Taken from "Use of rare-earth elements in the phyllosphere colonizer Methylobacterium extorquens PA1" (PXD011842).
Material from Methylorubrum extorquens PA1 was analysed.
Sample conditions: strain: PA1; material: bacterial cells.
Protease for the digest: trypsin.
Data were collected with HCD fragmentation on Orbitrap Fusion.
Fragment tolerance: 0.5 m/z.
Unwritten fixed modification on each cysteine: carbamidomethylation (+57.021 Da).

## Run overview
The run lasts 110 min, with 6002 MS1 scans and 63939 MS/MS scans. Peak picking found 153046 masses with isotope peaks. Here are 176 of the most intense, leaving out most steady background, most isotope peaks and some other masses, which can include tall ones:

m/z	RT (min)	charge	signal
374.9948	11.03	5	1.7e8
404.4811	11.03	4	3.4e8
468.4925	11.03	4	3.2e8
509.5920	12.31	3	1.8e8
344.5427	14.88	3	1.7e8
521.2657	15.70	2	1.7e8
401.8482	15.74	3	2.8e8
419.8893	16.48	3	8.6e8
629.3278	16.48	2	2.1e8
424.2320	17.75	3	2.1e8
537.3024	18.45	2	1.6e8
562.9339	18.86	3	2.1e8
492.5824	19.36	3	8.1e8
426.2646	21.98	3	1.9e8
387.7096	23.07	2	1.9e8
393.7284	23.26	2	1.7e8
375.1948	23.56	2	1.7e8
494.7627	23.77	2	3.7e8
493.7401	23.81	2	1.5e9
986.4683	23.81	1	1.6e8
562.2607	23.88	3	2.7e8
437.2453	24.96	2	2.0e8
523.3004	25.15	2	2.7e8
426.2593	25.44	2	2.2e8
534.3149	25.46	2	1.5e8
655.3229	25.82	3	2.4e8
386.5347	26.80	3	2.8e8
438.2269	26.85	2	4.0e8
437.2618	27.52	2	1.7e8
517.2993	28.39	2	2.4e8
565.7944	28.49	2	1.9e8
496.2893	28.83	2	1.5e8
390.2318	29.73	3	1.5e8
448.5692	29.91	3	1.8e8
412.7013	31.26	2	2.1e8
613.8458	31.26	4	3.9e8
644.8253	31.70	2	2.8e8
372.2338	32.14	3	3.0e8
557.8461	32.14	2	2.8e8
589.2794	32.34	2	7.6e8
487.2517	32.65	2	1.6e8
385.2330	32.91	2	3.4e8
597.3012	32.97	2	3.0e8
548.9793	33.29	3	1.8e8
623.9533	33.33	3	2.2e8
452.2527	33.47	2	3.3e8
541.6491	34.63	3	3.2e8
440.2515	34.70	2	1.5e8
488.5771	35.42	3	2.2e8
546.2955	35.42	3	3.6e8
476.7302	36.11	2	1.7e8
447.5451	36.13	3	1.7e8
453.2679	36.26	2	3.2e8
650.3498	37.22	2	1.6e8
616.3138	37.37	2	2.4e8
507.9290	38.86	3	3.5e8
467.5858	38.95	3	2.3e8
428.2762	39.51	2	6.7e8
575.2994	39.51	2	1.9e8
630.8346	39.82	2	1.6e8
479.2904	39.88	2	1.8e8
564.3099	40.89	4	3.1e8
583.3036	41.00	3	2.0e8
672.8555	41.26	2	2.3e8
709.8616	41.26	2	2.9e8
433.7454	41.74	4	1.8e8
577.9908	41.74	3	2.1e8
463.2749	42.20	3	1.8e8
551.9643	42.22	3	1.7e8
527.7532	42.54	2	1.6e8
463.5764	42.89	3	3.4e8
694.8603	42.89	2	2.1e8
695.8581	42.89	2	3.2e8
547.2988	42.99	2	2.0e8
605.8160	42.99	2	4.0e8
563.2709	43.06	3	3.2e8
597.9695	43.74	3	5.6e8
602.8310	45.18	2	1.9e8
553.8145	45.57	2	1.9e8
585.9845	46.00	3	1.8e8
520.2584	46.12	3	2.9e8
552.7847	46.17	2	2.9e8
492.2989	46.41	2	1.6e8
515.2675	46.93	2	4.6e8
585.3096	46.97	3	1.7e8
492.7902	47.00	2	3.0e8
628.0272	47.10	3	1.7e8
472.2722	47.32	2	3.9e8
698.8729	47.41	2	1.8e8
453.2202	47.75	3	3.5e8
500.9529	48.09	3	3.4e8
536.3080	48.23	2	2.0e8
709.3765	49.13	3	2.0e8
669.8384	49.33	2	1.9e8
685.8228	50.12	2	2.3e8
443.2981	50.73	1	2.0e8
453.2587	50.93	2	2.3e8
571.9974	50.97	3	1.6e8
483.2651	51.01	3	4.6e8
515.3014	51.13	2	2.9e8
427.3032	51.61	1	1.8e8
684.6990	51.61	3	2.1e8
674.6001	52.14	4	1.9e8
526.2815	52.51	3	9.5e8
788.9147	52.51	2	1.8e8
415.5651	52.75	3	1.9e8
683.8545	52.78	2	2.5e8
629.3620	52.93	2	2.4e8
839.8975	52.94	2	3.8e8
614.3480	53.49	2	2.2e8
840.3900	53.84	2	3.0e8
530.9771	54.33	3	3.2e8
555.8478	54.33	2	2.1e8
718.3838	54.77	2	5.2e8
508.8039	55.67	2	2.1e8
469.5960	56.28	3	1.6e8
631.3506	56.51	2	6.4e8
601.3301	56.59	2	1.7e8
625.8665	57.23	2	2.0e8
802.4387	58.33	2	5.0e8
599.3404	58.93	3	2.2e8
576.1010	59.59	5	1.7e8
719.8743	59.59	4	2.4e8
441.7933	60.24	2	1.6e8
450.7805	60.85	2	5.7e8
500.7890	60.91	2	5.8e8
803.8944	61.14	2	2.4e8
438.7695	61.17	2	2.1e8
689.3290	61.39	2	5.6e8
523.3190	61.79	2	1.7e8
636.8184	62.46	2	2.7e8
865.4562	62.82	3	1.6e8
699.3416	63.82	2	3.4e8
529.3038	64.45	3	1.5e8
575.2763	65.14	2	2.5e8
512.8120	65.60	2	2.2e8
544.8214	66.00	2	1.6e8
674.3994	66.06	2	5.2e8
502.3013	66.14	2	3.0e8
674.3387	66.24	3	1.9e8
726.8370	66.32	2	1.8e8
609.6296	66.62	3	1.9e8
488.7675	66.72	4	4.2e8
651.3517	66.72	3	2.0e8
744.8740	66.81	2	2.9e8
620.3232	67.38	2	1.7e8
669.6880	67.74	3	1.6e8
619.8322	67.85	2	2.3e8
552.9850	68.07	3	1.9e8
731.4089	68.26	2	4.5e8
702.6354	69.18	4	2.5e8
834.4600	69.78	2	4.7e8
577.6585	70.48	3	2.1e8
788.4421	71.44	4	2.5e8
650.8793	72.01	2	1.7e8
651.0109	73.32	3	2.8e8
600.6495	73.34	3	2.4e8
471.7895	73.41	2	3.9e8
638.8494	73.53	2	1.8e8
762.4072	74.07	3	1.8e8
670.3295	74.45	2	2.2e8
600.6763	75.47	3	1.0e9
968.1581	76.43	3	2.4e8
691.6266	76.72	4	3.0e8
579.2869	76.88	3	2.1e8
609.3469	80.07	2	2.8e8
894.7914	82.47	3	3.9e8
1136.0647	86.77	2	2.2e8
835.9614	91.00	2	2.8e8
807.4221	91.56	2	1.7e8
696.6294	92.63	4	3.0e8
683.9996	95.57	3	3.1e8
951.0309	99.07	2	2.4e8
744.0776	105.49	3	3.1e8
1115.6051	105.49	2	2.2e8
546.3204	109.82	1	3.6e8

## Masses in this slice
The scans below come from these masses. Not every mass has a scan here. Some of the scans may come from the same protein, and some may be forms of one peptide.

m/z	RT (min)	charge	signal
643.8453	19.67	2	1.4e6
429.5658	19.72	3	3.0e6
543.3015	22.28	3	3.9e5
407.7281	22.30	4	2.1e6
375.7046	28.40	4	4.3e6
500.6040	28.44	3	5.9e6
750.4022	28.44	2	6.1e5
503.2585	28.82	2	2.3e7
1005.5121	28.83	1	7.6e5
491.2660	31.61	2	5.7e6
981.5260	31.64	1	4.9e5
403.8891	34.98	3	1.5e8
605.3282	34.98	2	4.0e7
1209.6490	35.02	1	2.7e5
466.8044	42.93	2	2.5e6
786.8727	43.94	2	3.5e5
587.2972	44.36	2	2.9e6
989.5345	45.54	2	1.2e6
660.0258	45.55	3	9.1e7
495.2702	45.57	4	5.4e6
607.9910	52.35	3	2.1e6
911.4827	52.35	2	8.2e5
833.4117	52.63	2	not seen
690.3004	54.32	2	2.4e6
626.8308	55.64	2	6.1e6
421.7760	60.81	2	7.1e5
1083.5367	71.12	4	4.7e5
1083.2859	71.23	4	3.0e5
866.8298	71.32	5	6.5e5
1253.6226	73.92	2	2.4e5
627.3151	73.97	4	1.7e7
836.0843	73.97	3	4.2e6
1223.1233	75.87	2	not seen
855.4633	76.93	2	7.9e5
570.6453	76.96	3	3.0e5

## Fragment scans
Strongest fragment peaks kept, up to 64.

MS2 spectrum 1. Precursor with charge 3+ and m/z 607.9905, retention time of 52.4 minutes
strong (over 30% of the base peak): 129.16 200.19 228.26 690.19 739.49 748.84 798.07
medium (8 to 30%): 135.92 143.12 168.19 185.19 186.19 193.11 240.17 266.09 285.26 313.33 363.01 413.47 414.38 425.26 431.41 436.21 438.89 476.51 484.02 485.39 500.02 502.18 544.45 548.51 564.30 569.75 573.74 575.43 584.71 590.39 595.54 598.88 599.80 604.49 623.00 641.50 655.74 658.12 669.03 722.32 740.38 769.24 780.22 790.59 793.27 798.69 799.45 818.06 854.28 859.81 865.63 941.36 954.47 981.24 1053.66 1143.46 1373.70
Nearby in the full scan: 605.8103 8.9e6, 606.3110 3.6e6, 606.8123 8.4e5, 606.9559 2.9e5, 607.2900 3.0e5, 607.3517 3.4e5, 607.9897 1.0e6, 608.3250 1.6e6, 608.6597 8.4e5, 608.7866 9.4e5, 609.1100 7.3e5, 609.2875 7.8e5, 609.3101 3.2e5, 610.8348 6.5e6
Fragment matches: 200.19 [a2+]; 748.84 [y13++]; 798.07 [y14++]; 228.26 [b2+]; 739.49 [y13-H2O++]; 129.16 [y1-H2O+]; 954.47 [y8+]; 476.51 [y4+]; 655.74 [y11++]; 575.43 [y5+]; 1053.66 [y9+]; 641.50 [b6+]; 135.92 [Y immonium]; 485.39 [a5+]
First choice: NLVEGQKVSYEVLTDK (confident)

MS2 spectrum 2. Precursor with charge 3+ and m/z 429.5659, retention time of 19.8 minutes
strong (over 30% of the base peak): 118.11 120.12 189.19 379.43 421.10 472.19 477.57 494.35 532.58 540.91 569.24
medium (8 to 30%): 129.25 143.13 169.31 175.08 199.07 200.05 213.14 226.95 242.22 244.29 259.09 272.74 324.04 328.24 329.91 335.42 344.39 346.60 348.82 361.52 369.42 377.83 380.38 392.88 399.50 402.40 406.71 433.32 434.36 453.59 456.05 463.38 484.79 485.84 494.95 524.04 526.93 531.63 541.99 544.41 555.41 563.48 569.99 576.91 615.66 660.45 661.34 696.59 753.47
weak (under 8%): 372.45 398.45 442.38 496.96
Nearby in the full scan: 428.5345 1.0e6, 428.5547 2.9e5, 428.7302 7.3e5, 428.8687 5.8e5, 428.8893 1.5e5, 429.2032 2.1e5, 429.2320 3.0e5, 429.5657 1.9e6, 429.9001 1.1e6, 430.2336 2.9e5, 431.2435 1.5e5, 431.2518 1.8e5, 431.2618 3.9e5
Fragment matches: 540.91 [b11-H2O++]; 118.11 [y1+]; 189.19 [y2+]; 544.41 [y5+ or b5+]; 129.25 [a1+]; 244.29 [b2+]; 272.74 [b5++]; 372.45 [b8++]
First choice: RSGKDAAGNLQAV (probable)

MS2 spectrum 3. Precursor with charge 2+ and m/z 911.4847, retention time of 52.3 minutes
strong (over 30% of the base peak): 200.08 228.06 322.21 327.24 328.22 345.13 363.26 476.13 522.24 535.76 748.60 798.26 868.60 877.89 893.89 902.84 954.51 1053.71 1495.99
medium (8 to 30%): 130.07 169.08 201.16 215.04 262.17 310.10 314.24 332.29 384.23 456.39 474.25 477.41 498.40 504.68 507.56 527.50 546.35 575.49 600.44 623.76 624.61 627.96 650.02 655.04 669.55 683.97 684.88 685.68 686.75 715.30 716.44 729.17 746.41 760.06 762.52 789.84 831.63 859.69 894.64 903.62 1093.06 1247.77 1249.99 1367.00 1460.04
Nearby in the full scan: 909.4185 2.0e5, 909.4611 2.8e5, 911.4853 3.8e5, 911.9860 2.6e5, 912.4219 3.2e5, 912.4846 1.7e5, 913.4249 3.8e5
The same neutral mass as scan 1, at another charge and at about the same time. Shared peaks include scan 1's b2+, y4+, y5+, y8+, y9+, y13++ and y14++.
Fragment matches: 902.84 [parent-H2O++]; 798.26 [y14++]; 363.26 [y3+]; 327.24 [b3+]; 1495.99 [y13+]; 228.06 [b2+]; 1053.71 [y9+]; 748.60 [y13++]; 476.13 [y4+]; 868.60 [b8+]; 200.08 [a2+]; 954.51 [y8+]; 262.17 [y2+]; 1460.04 [b13+]; 130.07 [y1-NH3+]; 575.49 [y5+]; 310.10 [b3-NH3+]; 1247.77 [b11+]; 456.39 [b4+]; 1367.00 [y12+]; 683.97 [y12++]; 527.50 [y9++]
First choice: NLVEGQKVSYEVLTDK (confident)

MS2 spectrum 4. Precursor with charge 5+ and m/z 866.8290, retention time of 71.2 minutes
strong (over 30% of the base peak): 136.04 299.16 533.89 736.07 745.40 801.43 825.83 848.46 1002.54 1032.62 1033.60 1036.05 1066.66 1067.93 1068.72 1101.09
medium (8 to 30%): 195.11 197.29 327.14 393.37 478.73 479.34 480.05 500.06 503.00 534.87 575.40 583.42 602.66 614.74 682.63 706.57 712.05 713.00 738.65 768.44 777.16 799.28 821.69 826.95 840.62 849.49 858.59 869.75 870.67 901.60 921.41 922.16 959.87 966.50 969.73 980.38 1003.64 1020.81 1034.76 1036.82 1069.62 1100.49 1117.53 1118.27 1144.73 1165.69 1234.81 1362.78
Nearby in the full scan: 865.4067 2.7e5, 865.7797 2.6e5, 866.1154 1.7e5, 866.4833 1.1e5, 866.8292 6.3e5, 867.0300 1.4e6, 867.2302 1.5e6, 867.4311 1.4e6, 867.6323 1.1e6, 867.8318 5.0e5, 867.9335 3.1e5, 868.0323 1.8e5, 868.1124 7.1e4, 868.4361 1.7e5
Fragment matches: 1066.66 [y9+]; 848.46 [b16++]; 1101.09 [b20++]; 533.89 [y9++]; 299.16 [a2+]; 136.04 [Y immonium]; 1032.62 [b9+]; 1033.60 [b9+ isotope]; 583.42 [y10++]; 1165.69 [y10+]; 840.62 [y7+]; 327.14 [b2+]; 901.60 [b8+]
First choice: YYPGHVIAMPPPLSDGQLTYPKNDKGEPVVPETADQYSR (probable)

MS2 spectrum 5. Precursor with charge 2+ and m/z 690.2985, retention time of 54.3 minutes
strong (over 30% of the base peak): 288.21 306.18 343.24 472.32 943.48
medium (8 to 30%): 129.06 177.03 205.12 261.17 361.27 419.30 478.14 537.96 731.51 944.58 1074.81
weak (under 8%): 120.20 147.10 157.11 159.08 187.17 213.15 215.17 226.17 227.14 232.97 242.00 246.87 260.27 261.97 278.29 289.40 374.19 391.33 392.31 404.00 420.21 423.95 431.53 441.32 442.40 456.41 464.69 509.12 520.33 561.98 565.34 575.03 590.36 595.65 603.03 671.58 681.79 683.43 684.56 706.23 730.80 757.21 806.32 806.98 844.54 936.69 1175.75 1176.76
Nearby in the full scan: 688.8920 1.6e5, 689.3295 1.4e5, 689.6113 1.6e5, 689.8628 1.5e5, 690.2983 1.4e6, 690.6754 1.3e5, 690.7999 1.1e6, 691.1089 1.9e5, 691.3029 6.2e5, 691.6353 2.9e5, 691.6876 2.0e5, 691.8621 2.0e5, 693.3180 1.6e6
Fragment matches: 306.18 [b3+]; 943.48 [y8+]; 472.32 [y8++]; 288.21 [b3-H2O+]; 205.12 [b2+]; 731.51 [y6+]; 177.03 [a2+]; 261.17 [y2+]; 537.96 [y9++]; 944.58 [y8+ isotope]; 129.06 [y1-H2O+]; 419.30 [b4-H2O+]; 120.20 [F immonium]; 187.17 [b2-H2O+]; 278.29 [a3+]; 147.10 [y1+]
First choice: GFTMPDSGYYNK (confident)

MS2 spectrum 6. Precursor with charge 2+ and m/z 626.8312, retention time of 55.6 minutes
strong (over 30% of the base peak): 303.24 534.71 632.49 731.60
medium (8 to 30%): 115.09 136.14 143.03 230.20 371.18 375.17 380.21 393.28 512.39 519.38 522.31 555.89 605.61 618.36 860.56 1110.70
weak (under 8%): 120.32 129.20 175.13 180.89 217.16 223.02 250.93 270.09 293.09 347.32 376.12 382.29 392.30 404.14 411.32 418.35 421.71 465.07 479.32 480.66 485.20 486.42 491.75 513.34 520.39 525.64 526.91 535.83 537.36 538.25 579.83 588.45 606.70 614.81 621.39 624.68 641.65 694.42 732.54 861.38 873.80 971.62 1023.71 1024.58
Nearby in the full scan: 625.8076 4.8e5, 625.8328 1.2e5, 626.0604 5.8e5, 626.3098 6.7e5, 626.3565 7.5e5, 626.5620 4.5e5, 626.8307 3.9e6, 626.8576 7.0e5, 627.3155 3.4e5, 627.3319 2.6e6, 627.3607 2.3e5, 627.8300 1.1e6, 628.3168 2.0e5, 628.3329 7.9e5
Fragment matches: 303.24 [y2+]; 731.60 [y6+]; 632.49 [y5+]; 512.39 [y8++]; 860.56 [y7+]; 136.14 [Y immonium]; 375.17 [b3-H2O+]; 519.38 [y4+]; 1110.70 [y9+]; 555.89 [y9++]; 115.09 [a1+]; 230.20 [b2+]; 143.03 [b1+]; 393.28 [b3+]; 522.31 [b4+]; 175.13 [y1+]; 861.38 [y7+ isotope]; 520.39 [y4+ isotope]; 732.54 [y6+ isotope]; 621.39 [b5+]; 376.12 [b3-H2O+ isotope]; 418.35 [y3+]; 1023.71 [y8+]
First choice: [+43.0058]-VSYEVLTDKR (probable)

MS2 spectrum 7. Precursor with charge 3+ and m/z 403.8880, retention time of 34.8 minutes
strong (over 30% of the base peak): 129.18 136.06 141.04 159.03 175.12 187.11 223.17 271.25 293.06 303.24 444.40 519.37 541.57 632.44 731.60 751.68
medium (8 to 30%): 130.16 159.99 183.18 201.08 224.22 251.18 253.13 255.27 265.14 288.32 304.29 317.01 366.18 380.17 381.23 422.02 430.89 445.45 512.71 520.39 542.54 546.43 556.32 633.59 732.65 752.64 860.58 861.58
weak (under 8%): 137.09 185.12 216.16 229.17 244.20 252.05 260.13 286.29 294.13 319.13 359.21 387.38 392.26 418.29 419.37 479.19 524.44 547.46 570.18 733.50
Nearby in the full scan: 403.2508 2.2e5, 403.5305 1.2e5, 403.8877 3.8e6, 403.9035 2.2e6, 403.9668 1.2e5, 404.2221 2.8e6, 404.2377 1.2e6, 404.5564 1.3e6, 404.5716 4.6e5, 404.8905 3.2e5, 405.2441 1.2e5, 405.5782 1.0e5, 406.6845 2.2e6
Compared with scan 6, the neutral mass is about 43.01 Da lighter. Shared peaks include scan 6's y1+, y2+, y3+, y4+, y5+, y6+, y7+ and y8++. Shifted by that mass: scan 6's b2+ to 187.11, b4+ to 479.19.
Fragment matches: 303.24 [y2+]; 136.06 [Y immonium]; 632.44 [y5+]; 159.03 [a2+]; 187.11 [b2+]; 175.12 [y1+]; 519.37 [y4+]; 731.60 [y6+]; 512.71 [y8++]; 860.58 [y7+]; 317.01 [y5++]; 366.18 [y6++]; 430.89 [y7++]; 479.19 [b4+]; 260.13 [y4++]; 286.29 [y2-NH3+]; 418.29 [y3+]
First choice: VSYEVLTDKR (confident)

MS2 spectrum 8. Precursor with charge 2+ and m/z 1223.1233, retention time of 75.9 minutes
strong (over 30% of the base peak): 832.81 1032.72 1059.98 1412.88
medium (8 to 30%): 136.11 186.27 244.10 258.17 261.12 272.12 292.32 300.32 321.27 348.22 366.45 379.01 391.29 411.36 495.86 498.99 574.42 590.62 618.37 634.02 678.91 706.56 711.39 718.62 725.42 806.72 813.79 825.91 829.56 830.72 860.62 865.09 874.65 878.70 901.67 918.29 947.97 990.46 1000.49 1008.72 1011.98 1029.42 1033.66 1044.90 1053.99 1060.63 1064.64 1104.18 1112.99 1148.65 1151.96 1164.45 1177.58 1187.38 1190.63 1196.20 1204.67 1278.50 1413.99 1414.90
Fragment matches: no ion series assigned
First choice: no confident match

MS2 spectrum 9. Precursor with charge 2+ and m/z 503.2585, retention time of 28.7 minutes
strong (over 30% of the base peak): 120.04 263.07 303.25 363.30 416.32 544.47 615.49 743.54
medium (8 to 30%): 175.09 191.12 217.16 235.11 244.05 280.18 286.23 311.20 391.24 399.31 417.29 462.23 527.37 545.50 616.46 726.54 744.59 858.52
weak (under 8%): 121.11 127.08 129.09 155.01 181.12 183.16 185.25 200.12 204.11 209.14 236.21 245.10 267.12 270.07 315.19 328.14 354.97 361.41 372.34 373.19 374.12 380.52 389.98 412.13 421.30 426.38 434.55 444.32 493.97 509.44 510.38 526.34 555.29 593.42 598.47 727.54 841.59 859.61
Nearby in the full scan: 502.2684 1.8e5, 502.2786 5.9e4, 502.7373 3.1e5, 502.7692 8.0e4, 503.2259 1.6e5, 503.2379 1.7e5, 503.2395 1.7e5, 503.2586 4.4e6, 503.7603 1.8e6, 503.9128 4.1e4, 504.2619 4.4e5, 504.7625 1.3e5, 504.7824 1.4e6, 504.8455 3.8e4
Fragment matches: 615.49 [y5+]; 363.30 [a3+]; 544.47 [y4+]; 743.54 [y6+]; 416.32 [y3+]; 263.07 [b2+]; 303.25 [y2+]; 235.11 [a2+]; 175.09 [y1+]; 726.54 [y6-NH3+]; 858.52 [y7+]; 391.24 [b3+]; 616.46 [y5+ isotope]; 399.31 [y3-NH3+]; 527.37 [y4-NH3+]; 545.50 [y4+ isotope]; 417.29 [y3+ isotope]; 462.23 [b4+]; 744.59 [y6+ isotope]; 286.23 [y2-NH3+]; 372.34 [y6++]; 444.32 [b4-H2O+]; 859.61 [y7+ isotope]; 374.12 [b3-NH3+]; 598.47 [y5-NH3+]; 727.54 [y6-NH3+ isotope]; 526.34 [y4-H2O+]
First choice: FDQAQLQR (confident)

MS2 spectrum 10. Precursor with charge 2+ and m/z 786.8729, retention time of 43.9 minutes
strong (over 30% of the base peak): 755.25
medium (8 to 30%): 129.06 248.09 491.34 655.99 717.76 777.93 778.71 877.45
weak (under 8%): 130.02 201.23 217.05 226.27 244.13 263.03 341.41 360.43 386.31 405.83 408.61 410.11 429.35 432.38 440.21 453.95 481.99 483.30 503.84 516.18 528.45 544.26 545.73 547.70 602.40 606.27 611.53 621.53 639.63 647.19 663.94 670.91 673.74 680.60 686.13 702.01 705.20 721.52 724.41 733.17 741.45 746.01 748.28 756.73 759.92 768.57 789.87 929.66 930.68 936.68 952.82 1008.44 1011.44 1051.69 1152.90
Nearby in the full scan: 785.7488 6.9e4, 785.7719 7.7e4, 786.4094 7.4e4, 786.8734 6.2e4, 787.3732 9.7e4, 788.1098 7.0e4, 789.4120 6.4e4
Fragment matches: 777.93 [parent-H2O++]; 655.99 [y11++]; 129.06 [y1-H2O+]; 248.09 [y2+]; 491.34 [y4+]; 263.03 [b2+]
First choice: M[+15.9949]DTGTVKWFNETK (confident)

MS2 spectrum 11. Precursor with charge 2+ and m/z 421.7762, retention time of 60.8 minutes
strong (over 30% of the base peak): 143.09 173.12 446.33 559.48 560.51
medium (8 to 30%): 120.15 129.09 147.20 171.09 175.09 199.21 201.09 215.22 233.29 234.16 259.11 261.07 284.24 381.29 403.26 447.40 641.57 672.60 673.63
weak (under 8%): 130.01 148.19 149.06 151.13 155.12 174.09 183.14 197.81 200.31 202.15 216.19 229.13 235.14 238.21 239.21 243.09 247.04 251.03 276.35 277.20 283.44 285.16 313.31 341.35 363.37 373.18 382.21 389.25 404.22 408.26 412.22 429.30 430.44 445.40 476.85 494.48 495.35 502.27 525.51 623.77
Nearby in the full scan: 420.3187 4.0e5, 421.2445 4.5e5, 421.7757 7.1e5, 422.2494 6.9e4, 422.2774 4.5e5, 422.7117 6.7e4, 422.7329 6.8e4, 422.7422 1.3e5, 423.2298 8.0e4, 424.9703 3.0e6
Fragment matches: 446.33 [y4+]; 559.48 [y5+]; 143.09 [a2+]; 560.51 [y5+ isotope]; 171.09 [b2+]; 447.40 [y4+ isotope]; 284.24 [b3+]; 672.60 [y6+]; 175.09 [y1+]; 259.11 [y2-NH3+]; 673.63 [y6+ isotope]; 276.35 [y2+]; 389.25 [y3+]; 429.30 [y4-NH3+]
First choice: GLIIGLTR (confident)

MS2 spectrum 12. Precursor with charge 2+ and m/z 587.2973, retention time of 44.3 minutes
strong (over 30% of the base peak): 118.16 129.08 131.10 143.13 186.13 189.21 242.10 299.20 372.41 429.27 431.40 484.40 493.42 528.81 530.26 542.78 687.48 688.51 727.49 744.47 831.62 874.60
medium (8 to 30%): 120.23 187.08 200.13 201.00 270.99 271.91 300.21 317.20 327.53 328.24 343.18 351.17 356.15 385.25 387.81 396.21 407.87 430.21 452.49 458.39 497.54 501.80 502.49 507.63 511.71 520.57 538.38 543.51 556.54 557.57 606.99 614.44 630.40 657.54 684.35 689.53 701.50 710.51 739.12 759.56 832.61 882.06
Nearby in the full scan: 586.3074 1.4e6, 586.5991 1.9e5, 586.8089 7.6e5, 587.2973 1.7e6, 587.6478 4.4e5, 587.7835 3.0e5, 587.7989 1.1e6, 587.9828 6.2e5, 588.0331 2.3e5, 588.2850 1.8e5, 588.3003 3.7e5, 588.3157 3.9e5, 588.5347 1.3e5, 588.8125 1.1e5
Fragment matches: no ion series assigned
First choice: unassigned

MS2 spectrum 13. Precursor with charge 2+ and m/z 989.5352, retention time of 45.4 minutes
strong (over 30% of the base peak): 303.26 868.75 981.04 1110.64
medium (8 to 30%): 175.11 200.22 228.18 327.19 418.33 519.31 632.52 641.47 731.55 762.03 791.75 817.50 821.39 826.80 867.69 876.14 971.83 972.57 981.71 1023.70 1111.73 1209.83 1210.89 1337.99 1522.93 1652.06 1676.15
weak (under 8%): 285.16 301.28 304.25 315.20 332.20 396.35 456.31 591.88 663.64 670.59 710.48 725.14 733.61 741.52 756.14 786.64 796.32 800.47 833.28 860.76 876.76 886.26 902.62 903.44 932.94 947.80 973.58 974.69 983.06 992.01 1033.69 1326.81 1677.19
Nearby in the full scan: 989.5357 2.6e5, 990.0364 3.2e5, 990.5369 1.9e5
Against scan 3, this peptide measures about 156.10 Da heavier. Shared peaks include that scan's b2+, b3+, b4+ and b8+. Moved by the same mass: scan 3's y2+ to 418.33 (y3+ here), y3+ to 519.31 (y4+ here), y4+ to 632.52 (y5+ here), y5+ to 731.55 (y6+ here), y8+ to 1110.64 (y9+ here).
Fragment matches: 303.26 [y2+]; 868.75 [b8+]; 1110.64 [y9+]; 175.11 [y1+]; 1209.83 [y10+]; 876.14 [y15++]; 826.80 [y14++]; 327.19 [b3+]; 1676.15 [b15+]; 1337.99 [y11+]; 1522.93 [y13+]; 762.03 [y13++]; 228.18 [b2+]; 641.47 [b6+]; 1652.06 [y14+]; 1023.70 [y8+]; 200.22 [a2+]; 519.31 [y4+]; 1111.73 [y9+ isotope]; 1210.89 [y10+ isotope]; 632.52 [y5+]; 731.55 [y6+]; 418.33 [y3+]; 932.94 [y16++]; 733.61 [y12++]; 1677.19 [b15+ isotope]; 860.76 [y7+]; 456.31 [b4+]; 902.62 [b16++]; 741.52 [a7+]
First choice: NLVEGQKVSYEVLTDKR (confident)

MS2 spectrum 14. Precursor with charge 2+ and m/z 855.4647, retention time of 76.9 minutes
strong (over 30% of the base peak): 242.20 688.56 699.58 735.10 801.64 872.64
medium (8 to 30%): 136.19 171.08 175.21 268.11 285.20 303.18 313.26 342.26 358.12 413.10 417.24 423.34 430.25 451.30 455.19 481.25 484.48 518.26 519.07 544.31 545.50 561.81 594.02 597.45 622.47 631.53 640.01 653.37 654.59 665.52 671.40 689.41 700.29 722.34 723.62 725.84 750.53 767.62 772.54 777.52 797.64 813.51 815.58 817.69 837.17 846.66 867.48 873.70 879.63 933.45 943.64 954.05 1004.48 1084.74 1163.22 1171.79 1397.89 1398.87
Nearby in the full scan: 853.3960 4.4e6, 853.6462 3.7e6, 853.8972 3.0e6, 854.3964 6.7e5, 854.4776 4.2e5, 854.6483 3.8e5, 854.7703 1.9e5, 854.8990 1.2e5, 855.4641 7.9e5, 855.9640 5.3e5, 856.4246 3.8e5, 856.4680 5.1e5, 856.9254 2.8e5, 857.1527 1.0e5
Fragment matches: 688.56 [y6+]; 699.58 [y13++]; 242.20 [b3+]; 735.10 [y14++]; 872.64 [y8+]; 801.64 [y7+]; 518.26 [y4+]; 285.20 [y2-H2O+ or a4+]; 1397.89 [y13+]; 1171.79 [y11+]; 689.41 [y6+ isotope]; 943.64 [y9+]; 631.53 [y5+]; 417.24 [y3+]; 303.18 [y2+]; 873.70 [y8+ isotope]; 767.62 [b8+]; 313.26 [b4+]; 175.21 [y1+]; 519.07 [y4+ isotope]; 1398.87 [y13+ isotope]; 846.66 [parent-H2O++]
First choice: AGLAPEDLAAIGITNQR (confident)

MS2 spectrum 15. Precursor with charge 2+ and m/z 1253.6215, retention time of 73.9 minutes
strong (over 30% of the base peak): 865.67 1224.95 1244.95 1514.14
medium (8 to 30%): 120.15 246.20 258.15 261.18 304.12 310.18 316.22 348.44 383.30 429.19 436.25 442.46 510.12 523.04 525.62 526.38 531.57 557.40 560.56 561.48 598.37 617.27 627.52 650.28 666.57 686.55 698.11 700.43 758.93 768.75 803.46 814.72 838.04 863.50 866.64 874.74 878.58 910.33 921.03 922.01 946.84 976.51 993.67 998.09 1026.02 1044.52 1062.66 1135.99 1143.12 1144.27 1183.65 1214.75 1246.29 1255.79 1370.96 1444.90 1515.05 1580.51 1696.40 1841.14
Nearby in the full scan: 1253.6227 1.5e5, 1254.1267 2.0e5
Fragment matches: 1244.95 [parent-H2O++]; 1224.95 [y22++]; 1514.14 [y14+]; 1515.05 [y14+ isotope]; 878.58 [b8+]; 561.48 [y5+]; 993.67 [b9+]; 921.03 [y17++]; 304.12 [y2+]; 976.51 [b9-NH3+]; 666.57 [b6+]; 120.15 [F immonium]; 1841.14 [y17+]; 700.43 [y12++]
First choice: GYGFIQPDDGGKDVFVHISAVER (probable)

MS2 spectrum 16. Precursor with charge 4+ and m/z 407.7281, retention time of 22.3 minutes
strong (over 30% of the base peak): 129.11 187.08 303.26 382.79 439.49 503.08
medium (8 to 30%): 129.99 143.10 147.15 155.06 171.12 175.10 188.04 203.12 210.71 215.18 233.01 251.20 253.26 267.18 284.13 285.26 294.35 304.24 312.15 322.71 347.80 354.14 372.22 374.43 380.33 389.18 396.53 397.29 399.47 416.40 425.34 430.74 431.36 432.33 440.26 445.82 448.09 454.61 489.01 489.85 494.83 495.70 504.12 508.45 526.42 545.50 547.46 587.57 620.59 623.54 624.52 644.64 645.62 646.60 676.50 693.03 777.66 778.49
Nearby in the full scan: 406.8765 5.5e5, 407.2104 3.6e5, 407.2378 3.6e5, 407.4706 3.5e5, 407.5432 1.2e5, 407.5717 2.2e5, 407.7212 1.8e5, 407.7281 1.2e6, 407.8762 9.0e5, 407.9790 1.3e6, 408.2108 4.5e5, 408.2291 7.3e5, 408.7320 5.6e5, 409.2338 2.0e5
Fragment matches: 129.11 [y1-H2O+]; 382.79 [b8++]; 439.49 [b9++]; 503.08 [b10++]; 623.54 [y5+]; 284.13 [y2+]; 397.29 [y3+]; 147.15 [y1+]; 624.52 [y5+ isotope]; 526.42 [y4+]; 267.18 [b3-H2O+ or y2-NH3+]
First choice: KVGGEVHGLQPELHK (confident)

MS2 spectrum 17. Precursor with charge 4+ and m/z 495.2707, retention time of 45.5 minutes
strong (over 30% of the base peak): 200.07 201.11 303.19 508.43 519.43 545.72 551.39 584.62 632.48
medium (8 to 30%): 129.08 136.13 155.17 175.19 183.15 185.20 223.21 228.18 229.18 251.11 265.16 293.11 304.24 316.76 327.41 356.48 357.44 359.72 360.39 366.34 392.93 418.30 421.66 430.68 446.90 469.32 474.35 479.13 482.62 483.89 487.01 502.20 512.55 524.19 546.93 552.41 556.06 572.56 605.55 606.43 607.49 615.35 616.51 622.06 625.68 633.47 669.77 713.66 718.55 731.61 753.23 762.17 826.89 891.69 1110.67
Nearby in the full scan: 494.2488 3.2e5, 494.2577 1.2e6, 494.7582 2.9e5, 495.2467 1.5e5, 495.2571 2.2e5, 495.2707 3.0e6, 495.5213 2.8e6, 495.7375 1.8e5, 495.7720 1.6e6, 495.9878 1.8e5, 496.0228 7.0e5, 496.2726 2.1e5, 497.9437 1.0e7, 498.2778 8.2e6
Same neutral mass as scan 13, at another charge and at about the same time. Recurring here: scan 13's y2+, y3+, y4+, y5+, y6+, y9+, y13++ and y14++.
Fragment matches: 200.07 [a2+]; 303.19 [y2+]; 584.62 [y15+++]; 519.43 [y4+]; 632.48 [y5+]; 508.43 [y13+++]; 731.61 [y6+]; 669.77 [y11++]; 762.17 [y13++]; 366.34 [y6++]; 556.06 [y9++]; 175.19 [y1+]; 605.55 [y10++]; 633.47 [y5+ isotope]; 136.13 [Y immonium]; 228.18 [b2+]; 418.30 [y3+]; 512.55 [y8++]; 1110.67 [y9+]; 446.90 [y11+++]; 327.41 [b3+]; 615.35 [y5-NH3+ or b11-H2O++]; 826.89 [y14++]
First choice: NLVEGQKVSYEVLTDKR (confident)

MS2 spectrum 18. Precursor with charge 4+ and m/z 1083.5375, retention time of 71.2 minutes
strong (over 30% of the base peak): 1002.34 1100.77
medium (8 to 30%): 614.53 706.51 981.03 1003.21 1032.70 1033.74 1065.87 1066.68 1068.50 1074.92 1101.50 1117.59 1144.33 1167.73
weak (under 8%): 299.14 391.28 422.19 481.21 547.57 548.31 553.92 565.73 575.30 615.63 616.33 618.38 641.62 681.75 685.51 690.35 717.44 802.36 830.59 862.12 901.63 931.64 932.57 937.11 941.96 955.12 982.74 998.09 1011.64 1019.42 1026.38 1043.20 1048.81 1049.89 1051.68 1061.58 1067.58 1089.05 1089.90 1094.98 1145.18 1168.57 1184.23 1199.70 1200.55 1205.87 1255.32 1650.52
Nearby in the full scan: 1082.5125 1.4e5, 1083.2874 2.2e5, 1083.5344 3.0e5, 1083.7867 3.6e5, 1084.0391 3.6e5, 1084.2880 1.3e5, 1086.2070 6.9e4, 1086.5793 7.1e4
Fragment matches: 1066.68 [y9+]; 1032.70 [b9+]; 1065.87 [y19++]; 1144.33 [y31+++]; 1167.73 [y32+++]; 1033.74 [b9+ isotope]; 1101.50 [b20++]; 717.44 [b6+]; 1067.58 [y9+ isotope]; 830.59 [b7+]; 901.63 [b8+]; 618.38 [b5+]; 481.21 [b4+]
First choice: YYPGHVIAMPPPLSDGQLTYPKNDKGEPVVPETADQYSR isolated at M+1 (likely)

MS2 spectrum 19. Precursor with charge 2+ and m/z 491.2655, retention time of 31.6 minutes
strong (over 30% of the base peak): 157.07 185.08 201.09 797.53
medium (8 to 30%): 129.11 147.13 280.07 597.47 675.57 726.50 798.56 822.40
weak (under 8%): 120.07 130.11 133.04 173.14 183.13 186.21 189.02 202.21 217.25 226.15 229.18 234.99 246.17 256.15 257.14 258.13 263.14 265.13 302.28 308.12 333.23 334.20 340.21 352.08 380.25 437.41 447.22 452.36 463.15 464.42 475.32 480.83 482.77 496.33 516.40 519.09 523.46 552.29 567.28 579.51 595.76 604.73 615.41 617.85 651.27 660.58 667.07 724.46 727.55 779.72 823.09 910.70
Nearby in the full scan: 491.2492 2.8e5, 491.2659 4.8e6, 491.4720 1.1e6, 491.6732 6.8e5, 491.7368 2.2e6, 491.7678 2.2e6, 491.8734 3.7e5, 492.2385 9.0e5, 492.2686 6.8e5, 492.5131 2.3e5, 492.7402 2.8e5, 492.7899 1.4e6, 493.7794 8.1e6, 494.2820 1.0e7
Fragment matches: 157.07 [a2+]; 797.53 [y7+]; 185.08 [b2+]; 597.47 [y5+]; 129.11 [y1-H2O+]; 798.56 [y7+ isotope]; 726.50 [y6+]; 147.13 [y1+]; 333.23 [y3+]; 229.18 [y2-NH3+]; 496.33 [y4+]; 256.15 [b3+]; 246.17 [y2+]; 727.55 [y6+ isotope]
First choice: ALAETYSVK (confident)

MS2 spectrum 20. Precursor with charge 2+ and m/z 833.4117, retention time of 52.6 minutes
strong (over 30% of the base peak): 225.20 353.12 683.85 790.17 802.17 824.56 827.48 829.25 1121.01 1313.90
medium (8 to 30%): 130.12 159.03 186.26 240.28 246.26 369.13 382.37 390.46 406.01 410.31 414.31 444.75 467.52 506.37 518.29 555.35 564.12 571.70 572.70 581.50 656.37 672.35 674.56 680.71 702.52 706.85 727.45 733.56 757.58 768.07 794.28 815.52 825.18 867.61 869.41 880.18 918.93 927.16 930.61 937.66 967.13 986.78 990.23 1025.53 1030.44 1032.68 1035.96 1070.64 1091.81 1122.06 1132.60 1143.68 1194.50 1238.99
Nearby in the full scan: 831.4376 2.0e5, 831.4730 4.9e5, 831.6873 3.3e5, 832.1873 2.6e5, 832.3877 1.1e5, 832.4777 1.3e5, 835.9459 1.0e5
Fragment matches: 824.56 [parent-H2O++]; 353.12 [b4+]; 1313.90 [y12+]; 225.20 [b2+]; 672.35 [y6+]; 581.50 [b6+]; 571.70 [y5+]; 986.78 [y9+]; 680.71 [b7+]; 159.03 [W immonium]
First choice: HSGAPMVGWATVPAER (confident)

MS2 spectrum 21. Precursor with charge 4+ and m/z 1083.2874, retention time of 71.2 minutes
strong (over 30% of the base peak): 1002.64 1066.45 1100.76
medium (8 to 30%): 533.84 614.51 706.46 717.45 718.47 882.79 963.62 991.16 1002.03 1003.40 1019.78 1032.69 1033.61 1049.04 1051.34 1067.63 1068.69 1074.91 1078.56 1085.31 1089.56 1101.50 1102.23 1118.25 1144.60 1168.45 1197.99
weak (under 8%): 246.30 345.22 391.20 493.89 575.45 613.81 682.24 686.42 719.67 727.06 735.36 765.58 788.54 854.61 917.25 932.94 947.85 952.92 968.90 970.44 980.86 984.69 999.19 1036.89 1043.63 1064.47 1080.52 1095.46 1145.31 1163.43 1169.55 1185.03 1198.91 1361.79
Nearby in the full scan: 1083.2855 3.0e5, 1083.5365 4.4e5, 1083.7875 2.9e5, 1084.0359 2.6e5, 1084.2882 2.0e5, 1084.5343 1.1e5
Same neutral mass as scan 4, at another charge and at about the same time. Shared peaks include scan 4's b9+, y9+ and y9++.
Fragment matches: 1066.45 [y9+]; 533.84 [y9++]; 1101.50 [b20++ or a10+]; 1032.69 [b9+]; 1067.63 [y9+ isotope]; 1033.61 [b9+ isotope]; 717.45 [b6+]; 1019.78 [b19++]; 1197.99 [y21++ or b33+++]; 1361.79 [y12+]
First choice: YYPGHVIAMPPPLSDGQLTYPKNDKGEPVVPETADQYSR (probable)

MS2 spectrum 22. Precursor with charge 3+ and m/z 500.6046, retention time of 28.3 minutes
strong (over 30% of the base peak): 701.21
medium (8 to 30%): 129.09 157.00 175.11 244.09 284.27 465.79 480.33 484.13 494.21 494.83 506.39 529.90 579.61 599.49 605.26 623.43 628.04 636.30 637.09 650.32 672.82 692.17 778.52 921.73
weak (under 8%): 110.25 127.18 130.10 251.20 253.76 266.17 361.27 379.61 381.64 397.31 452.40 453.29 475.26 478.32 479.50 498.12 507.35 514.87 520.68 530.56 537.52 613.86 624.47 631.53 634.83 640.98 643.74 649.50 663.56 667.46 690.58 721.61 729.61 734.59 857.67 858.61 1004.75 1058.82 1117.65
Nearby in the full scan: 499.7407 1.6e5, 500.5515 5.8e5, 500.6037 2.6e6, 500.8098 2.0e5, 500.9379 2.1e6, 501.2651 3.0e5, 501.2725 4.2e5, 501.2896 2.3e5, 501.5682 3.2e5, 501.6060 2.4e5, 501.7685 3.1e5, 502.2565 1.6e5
Compared with scan 16, the neutral mass is about 128.09 Da lighter. Shared peaks include scan 16's y2+, y3+ and y5+.
Fragment matches: 701.21 [y13++]; 672.82 [y12++]; 529.90 [y9++]; 692.17 [y13-H2O++]; 623.43 [y5+]; 921.73 [y8+]; 494.83 [parent-H2O+++]; 579.61 [y10++]; 157.00 [b2+]; 284.27 [y2+]; 129.09 [a2+ or y1-H2O+]; 636.30 [b7+]; 624.47 [y5+ isotope]; 110.25 [H immonium]; 266.17 [y2-H2O+]; 397.31 [y3+]; 1058.82 [y9+]
First choice: VGGEVHGLQPELHK (confident)

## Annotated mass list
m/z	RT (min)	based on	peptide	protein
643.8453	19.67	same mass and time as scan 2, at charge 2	RSGKDAAGNLQAV	cspA
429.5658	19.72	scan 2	RSGKDAAGNLQAV	cspA
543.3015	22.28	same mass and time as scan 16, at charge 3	KVGGEVHGLQPELHK	Cytochrome c1 (B7KPM0)
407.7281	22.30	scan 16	KVGGEVHGLQPELHK	Cytochrome c1 (B7KPM0)
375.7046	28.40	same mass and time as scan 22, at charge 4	VGGEVHGLQPELHK	Cytochrome c1 (B7KPM0)
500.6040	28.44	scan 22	VGGEVHGLQPELHK	Cytochrome c1 (B7KPM0)
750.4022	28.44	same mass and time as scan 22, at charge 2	VGGEVHGLQPELHK	Cytochrome c1 (B7KPM0)
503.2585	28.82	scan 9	FDQAQLQR	Cytochrome c1 (B7KPM0)
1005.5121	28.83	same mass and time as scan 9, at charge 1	FDQAQLQR	Cytochrome c1 (B7KPM0)
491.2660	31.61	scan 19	ALAETYSVK	Cytochrome c1 (B7KPM0)
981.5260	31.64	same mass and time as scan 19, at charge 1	ALAETYSVK	Cytochrome c1 (B7KPM0)
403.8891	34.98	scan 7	VSYEVLTDKR	cspA
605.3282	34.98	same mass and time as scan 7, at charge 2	VSYEVLTDKR	cspA
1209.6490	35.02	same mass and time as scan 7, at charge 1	VSYEVLTDKR	cspA
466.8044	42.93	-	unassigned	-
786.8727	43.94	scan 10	M[+15.9949]DTGTVKWFNETK	cspA
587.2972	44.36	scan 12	unassigned	-
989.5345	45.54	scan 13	NLVEGQKVSYEVLTDKR	cspA
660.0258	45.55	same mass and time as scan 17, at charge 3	NLVEGQKVSYEVLTDKR	cspA
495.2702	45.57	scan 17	NLVEGQKVSYEVLTDKR	cspA
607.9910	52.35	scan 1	NLVEGQKVSYEVLTDK	cspA
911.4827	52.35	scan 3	NLVEGQKVSYEVLTDK	cspA
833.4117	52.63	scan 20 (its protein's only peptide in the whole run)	HSGAPMVGWATVPAER	Aldehyde-activating protein (A0A1S1P6S5) (rests on one peptide)
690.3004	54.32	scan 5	GFTMPDSGYYNK	Cytochrome c1 (B7KPM0)
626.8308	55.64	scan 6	[+43.0058]-VSYEVLTDKR	cspA
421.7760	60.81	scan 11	GLIIGLTR	glpK
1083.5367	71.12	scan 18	YYPGHVIAMPPPLSDGQLTYPKNDKGEPVVPETADQYSR isolated at M+1 (uncertain)	Cytochrome c1 (B7KPM0), if the peptide is right
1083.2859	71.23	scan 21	YYPGHVIAMPPPLSDGQLTYPKNDKGEPVVPETADQYSR	Cytochrome c1 (B7KPM0)
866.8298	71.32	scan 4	YYPGHVIAMPPPLSDGQLTYPKNDKGEPVVPETADQYSR	Cytochrome c1 (B7KPM0)
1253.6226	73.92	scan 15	GYGFIQPDDGGKDVFVHISAVER	cspA
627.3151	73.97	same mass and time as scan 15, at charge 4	GYGFIQPDDGGKDVFVHISAVER	cspA
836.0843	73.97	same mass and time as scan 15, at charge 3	GYGFIQPDDGGKDVFVHISAVER	cspA
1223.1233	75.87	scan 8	unassigned	-
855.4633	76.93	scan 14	AGLAPEDLAAIGITNQR	glpK
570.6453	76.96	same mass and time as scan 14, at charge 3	AGLAPEDLAAIGITNQR	glpK

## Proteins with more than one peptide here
- Scans 1, 2, 3, 6, 7, 10, 13, 15 and 17: 6 peptides of Cold-shock protein (cspA, A0A1S1P6F4, Methylorubrum extorquens). These scans cover residues 1-36 and 41-69 of its 69 residues.
- Scans 4, 5, 9, 16, 19, 21 and 22: 6 peptides of Cytochrome c1 (Mchl_2767, B7KPM0, Methylorubrum extorquens). These scans cover residues 45-52, 90-98, 186-236 and 281-295 of its 297 residues. Scan 18 may belong here too.
- Scans 11 and 14: 2 peptides of Glycerol kinase (glpK, A9W8T7, Methylorubrum extorquens). These scans cover residues 66-82 and 362-369 of its 501 residues.